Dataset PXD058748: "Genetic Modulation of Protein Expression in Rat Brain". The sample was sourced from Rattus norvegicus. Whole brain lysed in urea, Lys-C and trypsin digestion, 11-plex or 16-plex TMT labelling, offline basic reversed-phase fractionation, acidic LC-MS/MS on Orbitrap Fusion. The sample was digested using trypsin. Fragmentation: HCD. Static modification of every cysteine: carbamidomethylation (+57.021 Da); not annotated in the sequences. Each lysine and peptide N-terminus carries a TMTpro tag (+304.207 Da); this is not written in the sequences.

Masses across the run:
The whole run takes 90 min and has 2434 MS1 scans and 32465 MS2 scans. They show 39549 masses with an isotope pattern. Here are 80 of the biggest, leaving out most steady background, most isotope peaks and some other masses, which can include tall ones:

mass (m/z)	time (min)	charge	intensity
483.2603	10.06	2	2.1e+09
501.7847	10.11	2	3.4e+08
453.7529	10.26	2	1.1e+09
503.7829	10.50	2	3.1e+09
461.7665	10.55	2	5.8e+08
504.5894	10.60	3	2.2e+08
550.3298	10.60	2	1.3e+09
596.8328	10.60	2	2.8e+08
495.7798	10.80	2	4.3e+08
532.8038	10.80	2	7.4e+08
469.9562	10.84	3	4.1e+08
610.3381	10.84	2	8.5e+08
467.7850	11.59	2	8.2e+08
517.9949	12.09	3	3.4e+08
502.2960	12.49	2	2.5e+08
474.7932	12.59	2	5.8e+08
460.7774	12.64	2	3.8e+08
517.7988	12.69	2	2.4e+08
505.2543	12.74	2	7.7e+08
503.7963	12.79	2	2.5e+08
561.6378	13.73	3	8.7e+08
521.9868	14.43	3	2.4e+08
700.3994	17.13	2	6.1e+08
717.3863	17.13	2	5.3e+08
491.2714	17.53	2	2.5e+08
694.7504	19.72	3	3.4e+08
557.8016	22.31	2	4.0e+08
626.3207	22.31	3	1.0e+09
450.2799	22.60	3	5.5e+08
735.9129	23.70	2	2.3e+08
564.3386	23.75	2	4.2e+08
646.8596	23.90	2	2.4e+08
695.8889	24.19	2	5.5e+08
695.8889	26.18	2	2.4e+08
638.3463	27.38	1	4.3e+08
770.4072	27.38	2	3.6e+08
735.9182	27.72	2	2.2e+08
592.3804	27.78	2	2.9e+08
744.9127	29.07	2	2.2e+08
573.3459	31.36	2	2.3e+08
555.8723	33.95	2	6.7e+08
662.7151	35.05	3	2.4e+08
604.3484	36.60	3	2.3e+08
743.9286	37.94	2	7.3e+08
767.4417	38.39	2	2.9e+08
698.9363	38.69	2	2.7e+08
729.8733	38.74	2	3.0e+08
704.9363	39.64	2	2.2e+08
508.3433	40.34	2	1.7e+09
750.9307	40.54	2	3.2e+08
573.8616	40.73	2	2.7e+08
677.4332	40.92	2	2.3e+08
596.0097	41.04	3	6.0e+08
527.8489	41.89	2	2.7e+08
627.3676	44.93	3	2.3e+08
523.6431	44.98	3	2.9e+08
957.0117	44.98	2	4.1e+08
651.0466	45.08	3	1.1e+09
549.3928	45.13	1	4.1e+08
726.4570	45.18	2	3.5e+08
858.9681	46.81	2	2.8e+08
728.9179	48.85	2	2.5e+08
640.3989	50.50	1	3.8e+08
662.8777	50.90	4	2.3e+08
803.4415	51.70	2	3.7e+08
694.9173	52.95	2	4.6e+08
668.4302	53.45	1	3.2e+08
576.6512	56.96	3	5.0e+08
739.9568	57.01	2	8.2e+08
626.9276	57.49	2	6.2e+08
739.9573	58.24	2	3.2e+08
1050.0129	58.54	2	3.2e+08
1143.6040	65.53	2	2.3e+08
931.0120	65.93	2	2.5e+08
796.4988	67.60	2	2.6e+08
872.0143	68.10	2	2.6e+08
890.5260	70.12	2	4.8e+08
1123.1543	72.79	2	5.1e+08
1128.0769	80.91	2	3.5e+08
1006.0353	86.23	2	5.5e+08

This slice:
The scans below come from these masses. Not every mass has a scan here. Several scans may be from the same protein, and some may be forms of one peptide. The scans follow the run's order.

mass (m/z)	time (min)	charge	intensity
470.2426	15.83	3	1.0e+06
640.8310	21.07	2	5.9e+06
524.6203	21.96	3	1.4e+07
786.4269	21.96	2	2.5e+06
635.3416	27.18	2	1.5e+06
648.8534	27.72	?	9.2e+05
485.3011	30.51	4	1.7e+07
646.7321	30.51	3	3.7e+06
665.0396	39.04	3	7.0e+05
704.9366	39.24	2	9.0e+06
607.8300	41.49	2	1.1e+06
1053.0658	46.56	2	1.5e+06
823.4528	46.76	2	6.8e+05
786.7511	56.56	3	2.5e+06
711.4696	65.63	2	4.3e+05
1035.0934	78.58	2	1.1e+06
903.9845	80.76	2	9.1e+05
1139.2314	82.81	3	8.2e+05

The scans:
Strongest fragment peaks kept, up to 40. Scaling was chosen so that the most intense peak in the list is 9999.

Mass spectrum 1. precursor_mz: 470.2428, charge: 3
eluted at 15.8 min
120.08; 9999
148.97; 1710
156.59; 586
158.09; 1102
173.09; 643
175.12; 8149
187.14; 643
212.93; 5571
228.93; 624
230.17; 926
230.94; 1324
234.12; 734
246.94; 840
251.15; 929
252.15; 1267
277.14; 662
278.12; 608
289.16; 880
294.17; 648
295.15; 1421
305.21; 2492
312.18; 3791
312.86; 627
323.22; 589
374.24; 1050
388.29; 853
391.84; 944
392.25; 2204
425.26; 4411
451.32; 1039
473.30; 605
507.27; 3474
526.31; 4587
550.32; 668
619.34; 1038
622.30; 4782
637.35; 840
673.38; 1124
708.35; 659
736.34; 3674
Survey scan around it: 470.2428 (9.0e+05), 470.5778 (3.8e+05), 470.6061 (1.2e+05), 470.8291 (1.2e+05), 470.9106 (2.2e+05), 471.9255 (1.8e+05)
Interpreted peaks: 120.08 -> F immonium | 156.59 -> y2^2 | 158.09 -> y1-17 | 175.12 -> y1 | 251.15 -> internal IH | 294.17 -> y2-18 | 295.15 -> y2-17 | 305.21 -> intact tag | 312.18 -> y2 | 392.25 -> b1 | 425.26 -> y3 | 507.27 -> b2 | 526.31 -> y4 | 622.30 -> b3 | 673.38 -> y5 | 708.35 -> a4 | 736.34 -> b4
Proposed peptides:
- SDDNFTIHR, firm
From: von Willebrand factor A domain-containing protein 5A (Vwa5al1, D4A1U8)

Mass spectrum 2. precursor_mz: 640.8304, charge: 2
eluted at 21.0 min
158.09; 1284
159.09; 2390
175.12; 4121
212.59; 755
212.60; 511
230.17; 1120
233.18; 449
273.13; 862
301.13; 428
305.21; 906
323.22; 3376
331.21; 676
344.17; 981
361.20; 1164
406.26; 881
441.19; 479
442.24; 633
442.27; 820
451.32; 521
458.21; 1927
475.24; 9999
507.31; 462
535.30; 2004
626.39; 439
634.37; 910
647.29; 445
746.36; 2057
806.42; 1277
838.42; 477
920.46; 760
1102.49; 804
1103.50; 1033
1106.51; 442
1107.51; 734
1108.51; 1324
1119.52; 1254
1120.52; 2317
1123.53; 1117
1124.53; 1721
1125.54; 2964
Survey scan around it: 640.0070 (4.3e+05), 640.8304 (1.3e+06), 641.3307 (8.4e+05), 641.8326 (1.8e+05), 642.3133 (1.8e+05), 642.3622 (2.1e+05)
Interpreted peaks: 158.09 -> y1-17 | 159.09 -> W immonium | 175.12 -> y1 | 273.13 -> internal NW-28 | 301.13 -> internal NW | 305.21 -> intact tag | 344.17 -> y2-17 | 361.20 -> y2 | 406.26 -> b1 | 458.21 -> y3-17 | 475.24 -> y3 | 507.31 -> a2 | 535.30 -> b2 | 634.37 -> b3 | 647.29 -> y5 | 746.36 -> y6 | 806.42 -> b5 | 920.46 -> b6
Proposed peptides:
- TEVGDNWR, firm
From: Protein Hook homolog 3 (Hook3, A0A8I5ZWS4)

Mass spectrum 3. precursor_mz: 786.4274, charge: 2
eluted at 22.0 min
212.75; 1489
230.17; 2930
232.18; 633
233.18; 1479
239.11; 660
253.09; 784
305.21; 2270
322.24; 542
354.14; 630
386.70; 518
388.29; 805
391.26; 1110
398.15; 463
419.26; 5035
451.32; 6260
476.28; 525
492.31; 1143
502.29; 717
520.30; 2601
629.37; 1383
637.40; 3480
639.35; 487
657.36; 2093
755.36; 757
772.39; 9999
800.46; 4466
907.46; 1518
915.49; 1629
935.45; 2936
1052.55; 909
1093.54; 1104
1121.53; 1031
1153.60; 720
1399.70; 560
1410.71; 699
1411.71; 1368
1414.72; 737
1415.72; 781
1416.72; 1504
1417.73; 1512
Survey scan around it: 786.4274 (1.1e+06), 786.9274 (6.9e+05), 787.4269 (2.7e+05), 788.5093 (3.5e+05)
Interpreted peaks: 239.11 -> internal TH | 253.09 -> internal HD | 305.21 -> intact tag | 354.14 -> internal THD | 386.70 -> b4^2 | 391.26 -> a1 | 419.26 -> b1 | 451.32 -> y1 | 492.31 -> a2 | 502.29 -> b2-18 | 520.30 -> b2 | 629.37 -> a3 | 637.40 -> y2 | 639.35 -> b3-18 | 657.36 -> b3 | 755.36 -> b4-17 | 772.39 -> b4 | 800.46 -> y3 | 907.46 -> a5 | 915.49 -> y4 | 935.45 -> b5 | 1052.55 -> y5 | 1093.54 -> a6 | 1121.53 -> b6 | 1153.60 -> y6
Proposed peptides:
- NTHDYWK, firm
From: inorganic diphosphatase (Ppa1, Q499R7)

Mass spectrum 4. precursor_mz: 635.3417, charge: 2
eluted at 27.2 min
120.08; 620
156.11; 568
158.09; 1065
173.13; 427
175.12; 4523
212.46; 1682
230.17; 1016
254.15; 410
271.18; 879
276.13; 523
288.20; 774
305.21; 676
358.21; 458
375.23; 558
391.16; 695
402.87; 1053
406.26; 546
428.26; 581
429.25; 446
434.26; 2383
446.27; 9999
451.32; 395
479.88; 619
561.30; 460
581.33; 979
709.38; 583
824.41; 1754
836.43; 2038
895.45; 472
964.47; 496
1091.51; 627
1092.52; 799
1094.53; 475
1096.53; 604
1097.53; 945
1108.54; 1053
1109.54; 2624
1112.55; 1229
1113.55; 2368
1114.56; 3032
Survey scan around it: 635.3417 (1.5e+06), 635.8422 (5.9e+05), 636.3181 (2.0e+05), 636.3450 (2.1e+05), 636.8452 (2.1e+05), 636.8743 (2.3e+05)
Interpreted peaks: 120.08 -> F immonium | 158.09 -> y1-17 | 175.12 -> y1 | 271.18 -> y2-17 | 276.13 -> internal FQ | 288.20 -> y2 | 305.21 -> intact tag | 358.21 -> y3-17 | 375.23 -> y3 | 391.16 -> internal FQD | 406.26 -> a1 | 428.26 -> y4-18 | 429.25 -> y4-17 | 434.26 -> b1 | 446.27 -> y4 | 561.30 -> y5 | 581.33 -> b2 | 709.38 -> b3 | 824.41 -> b4 | 836.43 -> y7 | 895.45 -> b5 | 964.47 -> b6-18
Proposed peptides:
- EFQDASLR, firm
From: TBC1 domain family member 1 (Tbc1d1, A0A8I5ZMX5)

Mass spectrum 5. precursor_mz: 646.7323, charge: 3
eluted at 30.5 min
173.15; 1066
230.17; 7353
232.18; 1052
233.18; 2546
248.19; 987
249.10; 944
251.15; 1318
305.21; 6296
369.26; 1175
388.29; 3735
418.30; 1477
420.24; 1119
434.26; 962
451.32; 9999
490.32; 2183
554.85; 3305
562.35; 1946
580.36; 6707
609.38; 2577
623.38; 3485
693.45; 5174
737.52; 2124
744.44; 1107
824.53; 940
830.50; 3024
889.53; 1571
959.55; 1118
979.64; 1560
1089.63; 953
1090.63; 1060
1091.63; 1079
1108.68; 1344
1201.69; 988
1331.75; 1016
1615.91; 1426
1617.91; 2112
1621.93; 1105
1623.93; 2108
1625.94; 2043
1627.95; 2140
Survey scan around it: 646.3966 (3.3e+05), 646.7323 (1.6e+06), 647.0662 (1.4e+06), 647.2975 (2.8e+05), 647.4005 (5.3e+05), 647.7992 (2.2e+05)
Interpreted peaks: 251.15 -> internal HL | 305.21 -> intact tag | 369.26 -> b1^2 | 451.32 -> y1 | 490.32 -> b3^2 | 554.85 -> b4^2 | 562.35 -> y2-18 | 580.36 -> y2 | 623.38 -> b5^2 | 693.45 -> y3 | 737.52 -> b1 | 744.44 -> b7^2 | 830.50 -> y4 | 959.55 -> y5 | 979.64 -> b3 | 1108.68 -> b4
Proposed peptides:
- KLEEHLEK, firm
From: Protein Hook homolog 3 (Hook3, A0A8I5ZWS4)

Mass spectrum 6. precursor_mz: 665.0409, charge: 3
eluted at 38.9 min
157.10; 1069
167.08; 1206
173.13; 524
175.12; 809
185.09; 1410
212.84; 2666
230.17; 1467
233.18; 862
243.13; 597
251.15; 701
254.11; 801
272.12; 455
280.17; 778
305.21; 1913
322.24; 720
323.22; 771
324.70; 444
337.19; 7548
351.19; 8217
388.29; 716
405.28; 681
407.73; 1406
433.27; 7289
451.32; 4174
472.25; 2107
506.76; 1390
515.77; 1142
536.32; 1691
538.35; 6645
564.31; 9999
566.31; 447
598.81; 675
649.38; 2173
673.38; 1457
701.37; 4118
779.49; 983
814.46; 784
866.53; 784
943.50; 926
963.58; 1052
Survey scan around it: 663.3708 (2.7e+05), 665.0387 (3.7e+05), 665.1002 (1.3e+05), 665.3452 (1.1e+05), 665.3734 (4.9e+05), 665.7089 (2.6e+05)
Interpreted peaks: 157.10 -> internal SP-28 | 167.08 -> internal SP-18 | 185.09 -> internal SP | 243.13 -> internal LE | 251.15 -> internal HL | 254.11 -> internal SPS-18 | 272.12 -> internal SPS | 305.21 -> intact tag | 324.70 -> y3-18^2 | 351.19 -> b3^2 | 405.28 -> a1 | 407.73 -> b4^2 | 433.27 -> b1 | 451.32 -> y1 | 472.25 -> b5^2 | 506.76 -> b6-18^2 | 515.77 -> b6^2 | 536.32 -> a2 | 538.35 -> y2 | 564.31 -> b2 | 598.81 -> b8-18^2 | 649.38 -> y3-17 | 673.38 -> a3 | 701.37 -> b3 | 779.49 -> y4 | 814.46 -> b4 | 866.53 -> y5 | 943.50 -> b5 | 963.58 -> y6
Proposed peptides:
- QMHLESPSLQSK, firm
From: Serine/arginine repetitive matrix 2 (Srrm2, A0A8I6A2Y2)

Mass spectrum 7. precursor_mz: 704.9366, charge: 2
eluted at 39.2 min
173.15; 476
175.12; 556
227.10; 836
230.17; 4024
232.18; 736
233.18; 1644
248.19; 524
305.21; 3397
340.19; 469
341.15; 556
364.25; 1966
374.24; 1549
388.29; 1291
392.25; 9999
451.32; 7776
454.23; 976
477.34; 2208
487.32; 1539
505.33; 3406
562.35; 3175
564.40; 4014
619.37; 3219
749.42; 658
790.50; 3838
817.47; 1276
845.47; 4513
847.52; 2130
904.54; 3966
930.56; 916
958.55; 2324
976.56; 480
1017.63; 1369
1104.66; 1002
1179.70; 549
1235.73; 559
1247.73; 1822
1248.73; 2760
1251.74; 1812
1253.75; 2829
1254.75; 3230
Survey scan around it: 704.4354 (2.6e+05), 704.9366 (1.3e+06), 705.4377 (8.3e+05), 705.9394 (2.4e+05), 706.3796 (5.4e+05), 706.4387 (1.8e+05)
Interpreted peaks: 227.10 -> internal PE | 305.21 -> intact tag | 340.19 -> internal PEL | 341.15 -> internal GGPE | 364.25 -> a1 | 392.25 -> b1 | 451.32 -> y1 | 477.34 -> a2 | 487.32 -> b2-18 | 505.33 -> b2 | 562.35 -> b3 | 564.40 -> y2 | 619.37 -> b4 | 790.50 -> y4 | 817.47 -> a6 | 845.47 -> b6 | 847.52 -> y5 | 904.54 -> y6 | 930.56 -> a7 | 958.55 -> b7 | 1017.63 -> y7
Proposed peptides:
- SIGGPELK, firm
From: Pirin (Pir, Q5M827)

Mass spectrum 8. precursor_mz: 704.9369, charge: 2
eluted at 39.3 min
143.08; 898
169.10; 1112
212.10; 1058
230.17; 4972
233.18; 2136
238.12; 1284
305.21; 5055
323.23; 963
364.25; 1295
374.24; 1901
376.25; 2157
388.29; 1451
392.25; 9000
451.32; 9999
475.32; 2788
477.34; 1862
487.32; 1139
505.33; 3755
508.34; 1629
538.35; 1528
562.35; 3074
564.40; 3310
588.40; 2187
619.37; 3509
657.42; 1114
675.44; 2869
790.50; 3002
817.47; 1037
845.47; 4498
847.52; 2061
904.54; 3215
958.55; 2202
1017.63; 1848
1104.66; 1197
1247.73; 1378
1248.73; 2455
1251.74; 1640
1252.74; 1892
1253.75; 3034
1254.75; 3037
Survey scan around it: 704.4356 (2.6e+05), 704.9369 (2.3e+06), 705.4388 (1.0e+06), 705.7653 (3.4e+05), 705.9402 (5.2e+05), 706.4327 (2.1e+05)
The same precursor as scan 7 and at about the same time. The peaks in common include that scan's b6, b7, y1, y2, y4, y5, y6 and y7.
Interpreted peaks: 212.10 -> internal GGP | 305.21 -> intact tag | 364.25 -> a1 | 392.25 -> b1 | 451.32 -> y1 | 477.34 -> a2 | 487.32 -> b2-18 | 505.33 -> b2 | 562.35 -> b3 | 564.40 -> y2 | 619.37 -> b4 | 675.44 -> y3-18 | 790.50 -> y4 | 817.47 -> a6 | 845.47 -> b6 | 847.52 -> y5 | 904.54 -> y6 | 958.55 -> b7 | 1017.63 -> y7
Proposed peptides:
- SIGGPELK, firm
From: Pirin (Pir, Q5M827)

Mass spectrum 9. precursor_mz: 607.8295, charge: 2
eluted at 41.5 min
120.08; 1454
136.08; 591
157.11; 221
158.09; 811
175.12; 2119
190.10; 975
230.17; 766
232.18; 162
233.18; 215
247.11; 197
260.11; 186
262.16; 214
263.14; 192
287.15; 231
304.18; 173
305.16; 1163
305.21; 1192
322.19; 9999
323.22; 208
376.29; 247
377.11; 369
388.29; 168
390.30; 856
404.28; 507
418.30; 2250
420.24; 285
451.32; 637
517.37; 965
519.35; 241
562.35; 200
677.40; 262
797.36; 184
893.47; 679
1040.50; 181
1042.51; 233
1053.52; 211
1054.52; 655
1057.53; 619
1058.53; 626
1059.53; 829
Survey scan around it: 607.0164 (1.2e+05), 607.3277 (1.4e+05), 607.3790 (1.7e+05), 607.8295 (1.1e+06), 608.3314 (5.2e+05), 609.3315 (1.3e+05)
Interpreted peaks: 120.08 -> F immonium | 157.11 -> y1-18 | 158.09 -> y1-17 | 175.12 -> y1 | 260.11 -> internal VC | 304.18 -> y2-18 | 305.16 -> y2-17 | 305.21 -> intact tag | 322.19 -> y2 | 377.11 -> internal CTD | 390.30 -> a1 | 418.30 -> b1 | 517.37 -> b2 | 677.40 -> b3 | 797.36 -> y6 | 893.47 -> b5
Proposed peptides:
- LVCTDFR, firm
From: Myotubularin-related protein 12 (Mtmr12, Q5FVM6)

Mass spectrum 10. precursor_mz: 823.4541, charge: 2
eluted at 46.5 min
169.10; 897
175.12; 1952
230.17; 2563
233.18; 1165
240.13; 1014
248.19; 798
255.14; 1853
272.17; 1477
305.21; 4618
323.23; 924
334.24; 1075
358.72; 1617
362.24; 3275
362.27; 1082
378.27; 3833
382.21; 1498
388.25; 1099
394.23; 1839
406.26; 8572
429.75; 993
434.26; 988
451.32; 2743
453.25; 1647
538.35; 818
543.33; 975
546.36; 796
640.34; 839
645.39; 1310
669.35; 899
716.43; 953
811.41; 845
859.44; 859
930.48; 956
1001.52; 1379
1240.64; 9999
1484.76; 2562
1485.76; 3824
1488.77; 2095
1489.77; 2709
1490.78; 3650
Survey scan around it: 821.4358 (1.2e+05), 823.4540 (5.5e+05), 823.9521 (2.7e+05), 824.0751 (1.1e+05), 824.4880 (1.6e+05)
Interpreted peaks: 169.10 -> internal PA | 175.12 -> y1 | 240.13 -> internal PAA | 255.14 -> y2-17 | 272.17 -> y2 | 305.21 -> intact tag | 378.27 -> a1 | 382.21 -> internal PAAAA | 406.26 -> b1 | 453.25 -> internal PAAAAA | 543.33 -> y5 | 546.36 -> a3 | 640.34 -> y6-17 | 645.39 -> b4 | 716.43 -> b5 | 859.44 -> y8 | 930.48 -> y9 | 1001.52 -> y10 | 1240.64 -> y13
Proposed peptides:
- TPAAAAAMNLASPR, firm
From: Serine/arginine repetitive matrix 2 (Srrm2, A0A8I6A2Y2)

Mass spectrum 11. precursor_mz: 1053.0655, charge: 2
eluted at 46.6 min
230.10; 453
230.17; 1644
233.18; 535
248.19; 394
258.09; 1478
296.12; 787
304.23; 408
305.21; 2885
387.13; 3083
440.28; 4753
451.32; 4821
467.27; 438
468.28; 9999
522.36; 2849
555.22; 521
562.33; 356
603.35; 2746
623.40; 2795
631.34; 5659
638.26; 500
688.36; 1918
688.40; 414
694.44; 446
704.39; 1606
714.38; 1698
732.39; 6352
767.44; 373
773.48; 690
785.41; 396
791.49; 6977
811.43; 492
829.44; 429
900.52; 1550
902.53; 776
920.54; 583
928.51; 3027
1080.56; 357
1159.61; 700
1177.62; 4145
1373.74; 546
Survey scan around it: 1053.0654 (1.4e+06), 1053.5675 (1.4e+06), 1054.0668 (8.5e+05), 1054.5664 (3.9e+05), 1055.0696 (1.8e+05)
Interpreted peaks: 230.10 -> internal PC-28 | 258.09 -> internal PC | 305.21 -> intact tag | 387.13 -> internal PCE | 440.28 -> a1 | 451.32 -> y1 | 468.28 -> b1 | 522.36 -> y2 | 555.22 -> internal PCEPA | 603.35 -> a2 | 623.40 -> y3 | 631.34 -> b2 | 694.44 -> y4 | 704.39 -> a3 | 714.38 -> b3-18 | 732.39 -> b3 | 773.48 -> y5-18 | 791.49 -> y5 | 811.43 -> b4-18 | 829.44 -> b4 | 900.52 -> a5 | 902.53 -> y6-18 | 920.54 -> y6 | 928.51 -> b5 | 1080.56 -> y7 | 1159.61 -> y8-18 | 1177.62 -> y8 | 1373.74 -> y10
Proposed peptides:
- YYTPVPCEPATAK, firm
From: Signal transducer and activator of transcription (Stat5b, A0A0G2JSR4)

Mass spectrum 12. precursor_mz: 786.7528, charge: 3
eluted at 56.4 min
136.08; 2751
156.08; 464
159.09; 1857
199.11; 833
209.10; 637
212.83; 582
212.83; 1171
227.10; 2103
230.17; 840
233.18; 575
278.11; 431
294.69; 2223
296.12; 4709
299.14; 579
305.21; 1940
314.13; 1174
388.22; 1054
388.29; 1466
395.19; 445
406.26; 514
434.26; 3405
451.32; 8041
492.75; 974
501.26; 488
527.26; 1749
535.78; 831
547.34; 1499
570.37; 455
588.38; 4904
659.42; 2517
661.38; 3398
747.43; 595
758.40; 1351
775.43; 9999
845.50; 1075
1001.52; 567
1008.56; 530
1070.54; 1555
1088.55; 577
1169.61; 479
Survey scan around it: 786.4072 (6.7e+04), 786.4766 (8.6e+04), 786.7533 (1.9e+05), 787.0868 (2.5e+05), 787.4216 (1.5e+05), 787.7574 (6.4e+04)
Interpreted peaks: 136.08 -> Y immonium | 159.09 -> W immonium | 199.11 -> internal PE-28 | 209.10 -> internal AH | 227.10 -> internal PE | 294.69 -> y2^2 | 296.12 -> internal PES-18 | 305.21 -> intact tag | 314.13 -> internal PES | 406.26 -> a1 | 434.26 -> b1 | 451.32 -> y1 | 547.34 -> b2 | 570.37 -> y2-18 | 588.38 -> y2 | 659.42 -> y3 | 661.38 -> b3 | 747.43 -> a4 | 758.40 -> b4-17 | 775.43 -> b4 | 845.50 -> y4 | 1001.52 -> b6 | 1008.56 -> y5 | 1070.54 -> b7-18 | 1088.55 -> b7 | 1169.61 -> b8-18
Proposed peptides:
- EINNPESVYYWAHK, firm
From: Deoxyhypusine synthase (Dhps, Q6AY53)

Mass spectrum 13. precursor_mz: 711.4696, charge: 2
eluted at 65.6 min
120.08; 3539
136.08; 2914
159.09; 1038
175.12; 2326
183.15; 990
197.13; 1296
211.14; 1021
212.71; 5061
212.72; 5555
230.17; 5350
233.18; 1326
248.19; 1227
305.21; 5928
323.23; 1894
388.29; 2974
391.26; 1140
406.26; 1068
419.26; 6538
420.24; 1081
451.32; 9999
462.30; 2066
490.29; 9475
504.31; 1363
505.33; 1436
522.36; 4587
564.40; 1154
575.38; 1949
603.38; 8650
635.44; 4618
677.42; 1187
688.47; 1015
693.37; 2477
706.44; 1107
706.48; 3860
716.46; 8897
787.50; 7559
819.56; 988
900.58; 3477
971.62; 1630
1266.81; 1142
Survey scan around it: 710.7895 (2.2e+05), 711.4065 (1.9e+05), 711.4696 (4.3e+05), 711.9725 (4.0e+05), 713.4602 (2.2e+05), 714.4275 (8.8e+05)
Interpreted peaks: 305.21 -> intact tag | 391.26 -> a1 | 419.26 -> b1 | 451.32 -> y1 | 462.30 -> a2 | 490.29 -> b2 | 505.33 -> y2-17 | 522.36 -> y2 | 575.38 -> a3 | 603.38 -> b3 | 635.44 -> y3 | 688.47 -> y4-18 | 706.48 -> y4 | 716.46 -> b4 | 787.50 -> b5 | 819.56 -> y5 | 900.58 -> b6 | 971.62 -> b7
Proposed peptides:
- NALLALAK, firm
From: Annexin A1 (Anxa1, P07150)

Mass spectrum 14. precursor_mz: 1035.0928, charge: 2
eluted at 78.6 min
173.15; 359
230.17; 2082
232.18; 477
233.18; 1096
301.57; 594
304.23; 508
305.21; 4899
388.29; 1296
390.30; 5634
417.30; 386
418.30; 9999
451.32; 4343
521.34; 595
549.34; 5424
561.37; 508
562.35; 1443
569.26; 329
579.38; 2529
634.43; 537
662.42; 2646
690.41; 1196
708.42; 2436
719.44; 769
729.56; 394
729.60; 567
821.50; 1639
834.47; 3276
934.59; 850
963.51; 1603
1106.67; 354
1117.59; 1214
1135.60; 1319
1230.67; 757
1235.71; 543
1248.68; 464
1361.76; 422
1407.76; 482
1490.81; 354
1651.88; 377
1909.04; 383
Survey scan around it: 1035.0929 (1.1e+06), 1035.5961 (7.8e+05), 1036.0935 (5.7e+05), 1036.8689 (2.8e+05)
Interpreted peaks: 305.21 -> intact tag | 390.30 -> a1 | 418.30 -> b1 | 451.32 -> y1 | 521.34 -> a2 | 549.34 -> b2 | 561.37 -> y2-18 | 562.35 -> y2-17 | 579.38 -> y2 | 634.43 -> a3 | 662.42 -> b3 | 690.41 -> y3-18 | 708.42 -> y3 | 719.44 -> b4 | 821.50 -> y4 | 834.47 -> b5 | 934.59 -> y5 | 963.51 -> b6 | 1106.67 -> y7 | 1117.59 -> b8-18 | 1135.60 -> b8 | 1230.67 -> b9-18 | 1235.71 -> y8 | 1248.68 -> b9 | 1361.76 -> b10 | 1407.76 -> y10 | 1490.81 -> b11 | 1651.88 -> y12
Proposed peptides:
- IMLGDEATLLEQK, firm
From: Nuclear pore complex protein Nup85 (Nup85, Q4QQS8)

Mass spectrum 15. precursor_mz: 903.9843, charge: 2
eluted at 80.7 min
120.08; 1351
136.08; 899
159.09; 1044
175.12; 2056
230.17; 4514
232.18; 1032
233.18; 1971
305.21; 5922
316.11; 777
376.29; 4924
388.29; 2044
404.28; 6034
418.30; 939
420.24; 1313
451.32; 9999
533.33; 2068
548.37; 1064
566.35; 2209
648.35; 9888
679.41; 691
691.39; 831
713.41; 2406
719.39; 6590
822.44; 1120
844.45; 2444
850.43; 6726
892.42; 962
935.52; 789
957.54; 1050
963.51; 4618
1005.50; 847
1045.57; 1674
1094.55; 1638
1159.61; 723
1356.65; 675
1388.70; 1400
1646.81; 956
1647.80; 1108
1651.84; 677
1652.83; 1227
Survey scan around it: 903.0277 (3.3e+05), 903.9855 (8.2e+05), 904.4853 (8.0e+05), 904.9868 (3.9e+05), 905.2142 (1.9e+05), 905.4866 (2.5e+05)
Interpreted peaks: 120.08 -> F immonium | 305.21 -> intact tag | 316.11 -> internal EDA | 376.29 -> a1 | 404.28 -> b1 | 451.32 -> y1 | 533.33 -> b2 | 566.35 -> y2 | 648.35 -> b3 | 691.39 -> a4 | 713.41 -> y3 | 719.39 -> b4 | 822.44 -> a5 | 844.45 -> y4 | 850.43 -> b5 | 935.52 -> a6 | 957.54 -> y5 | 963.51 -> b6 | 1094.55 -> b7 | 1159.61 -> y7 | 1356.65 -> b9
Proposed peptides:
- VEDAMLMFDK, firm
From: Musashi RNA-binding protein 2 (Msi2, A0A8I6GG20)

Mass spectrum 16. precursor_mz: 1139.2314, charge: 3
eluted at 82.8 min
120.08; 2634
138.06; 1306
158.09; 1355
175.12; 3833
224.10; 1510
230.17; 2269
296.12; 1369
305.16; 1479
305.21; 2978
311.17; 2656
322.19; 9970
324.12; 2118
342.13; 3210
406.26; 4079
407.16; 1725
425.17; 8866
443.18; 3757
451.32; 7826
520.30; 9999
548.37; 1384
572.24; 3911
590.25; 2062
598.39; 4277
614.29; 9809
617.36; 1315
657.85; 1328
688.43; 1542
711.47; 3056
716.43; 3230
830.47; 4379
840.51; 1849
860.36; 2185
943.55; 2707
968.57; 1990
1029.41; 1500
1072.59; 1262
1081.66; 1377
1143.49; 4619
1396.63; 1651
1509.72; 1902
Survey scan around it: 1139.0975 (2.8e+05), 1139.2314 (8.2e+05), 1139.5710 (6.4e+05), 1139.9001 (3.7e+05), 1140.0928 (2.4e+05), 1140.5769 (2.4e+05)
Interpreted peaks: 120.08 -> F immonium | 158.09 -> y1-17 | 175.12 -> y1 | 305.16 -> y2-17 | 305.21 -> intact tag | 311.17 -> internal NPV | 322.19 -> y2 | 406.26 -> b1 | 520.30 -> b2 | 614.29 -> y4 | 617.36 -> b3 | 688.43 -> a4 | 716.43 -> b4 | 830.47 -> b5 | 860.36 -> y6 | 943.55 -> b6 | 1029.41 -> y7-17 | 1072.59 -> b7 | 1143.49 -> y8 | 1396.63 -> y11-64 | 1509.72 -> y12-64
Proposed peptides:
- TNPVNIEGNAETAQVLGLM(ox)PWMDYEFR, good
From: Contactin-2 (Cntn2, P22063)

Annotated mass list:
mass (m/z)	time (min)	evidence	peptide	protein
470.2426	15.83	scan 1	SDDNFTIHR	Vwa5al1
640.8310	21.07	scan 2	TEVGDNWR	Hook3
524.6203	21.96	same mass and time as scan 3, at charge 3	NTHDYWK	Ppa1
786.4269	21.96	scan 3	NTHDYWK	Ppa1
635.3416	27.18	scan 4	EFQDASLR	Tbc1d1
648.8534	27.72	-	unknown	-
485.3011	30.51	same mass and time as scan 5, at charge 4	KLEEHLEK	Hook3
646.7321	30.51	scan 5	KLEEHLEK	Hook3
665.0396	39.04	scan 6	QMHLESPSLQSK	Srrm2
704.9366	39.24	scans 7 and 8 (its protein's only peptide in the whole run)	SIGGPELK	Pir (rests on one peptide)
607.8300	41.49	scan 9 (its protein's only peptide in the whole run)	LVCTDFR	Mtmr12 (rests on one peptide)
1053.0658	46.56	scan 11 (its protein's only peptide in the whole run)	YYTPVPCEPATAK	Stat5b (rests on one peptide)
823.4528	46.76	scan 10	TPAAAAAMNLASPR	Srrm2
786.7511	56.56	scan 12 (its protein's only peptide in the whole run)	EINNPESVYYWAHK	Dhps (rests on one peptide)
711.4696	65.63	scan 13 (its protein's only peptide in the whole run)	NALLALAK	Anxa1 (rests on one peptide)
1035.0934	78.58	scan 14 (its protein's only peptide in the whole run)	IMLGDEATLLEQK	Nup85 (rests on one peptide)
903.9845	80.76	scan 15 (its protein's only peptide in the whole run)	VEDAMLMFDK	Msi2 (rests on one peptide)
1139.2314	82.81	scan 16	TNPVNIEGNAETAQVLGLM(ox)PWMDYEFR	Cntn2

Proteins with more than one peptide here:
- Scans 2 and 5: 2 peptides of Protein Hook homolog 3 (Hook3, A0A8I5ZWS4). These scans cover residues 63-70 and 547-554 of its 725 residues.
- Scans 6 and 10: 2 peptides of Serine/arginine repetitive matrix 2 (Srrm2, A0A8I6A2Y2). These scans cover residues 1045-1056 and 2217-2230 of its 2707 residues.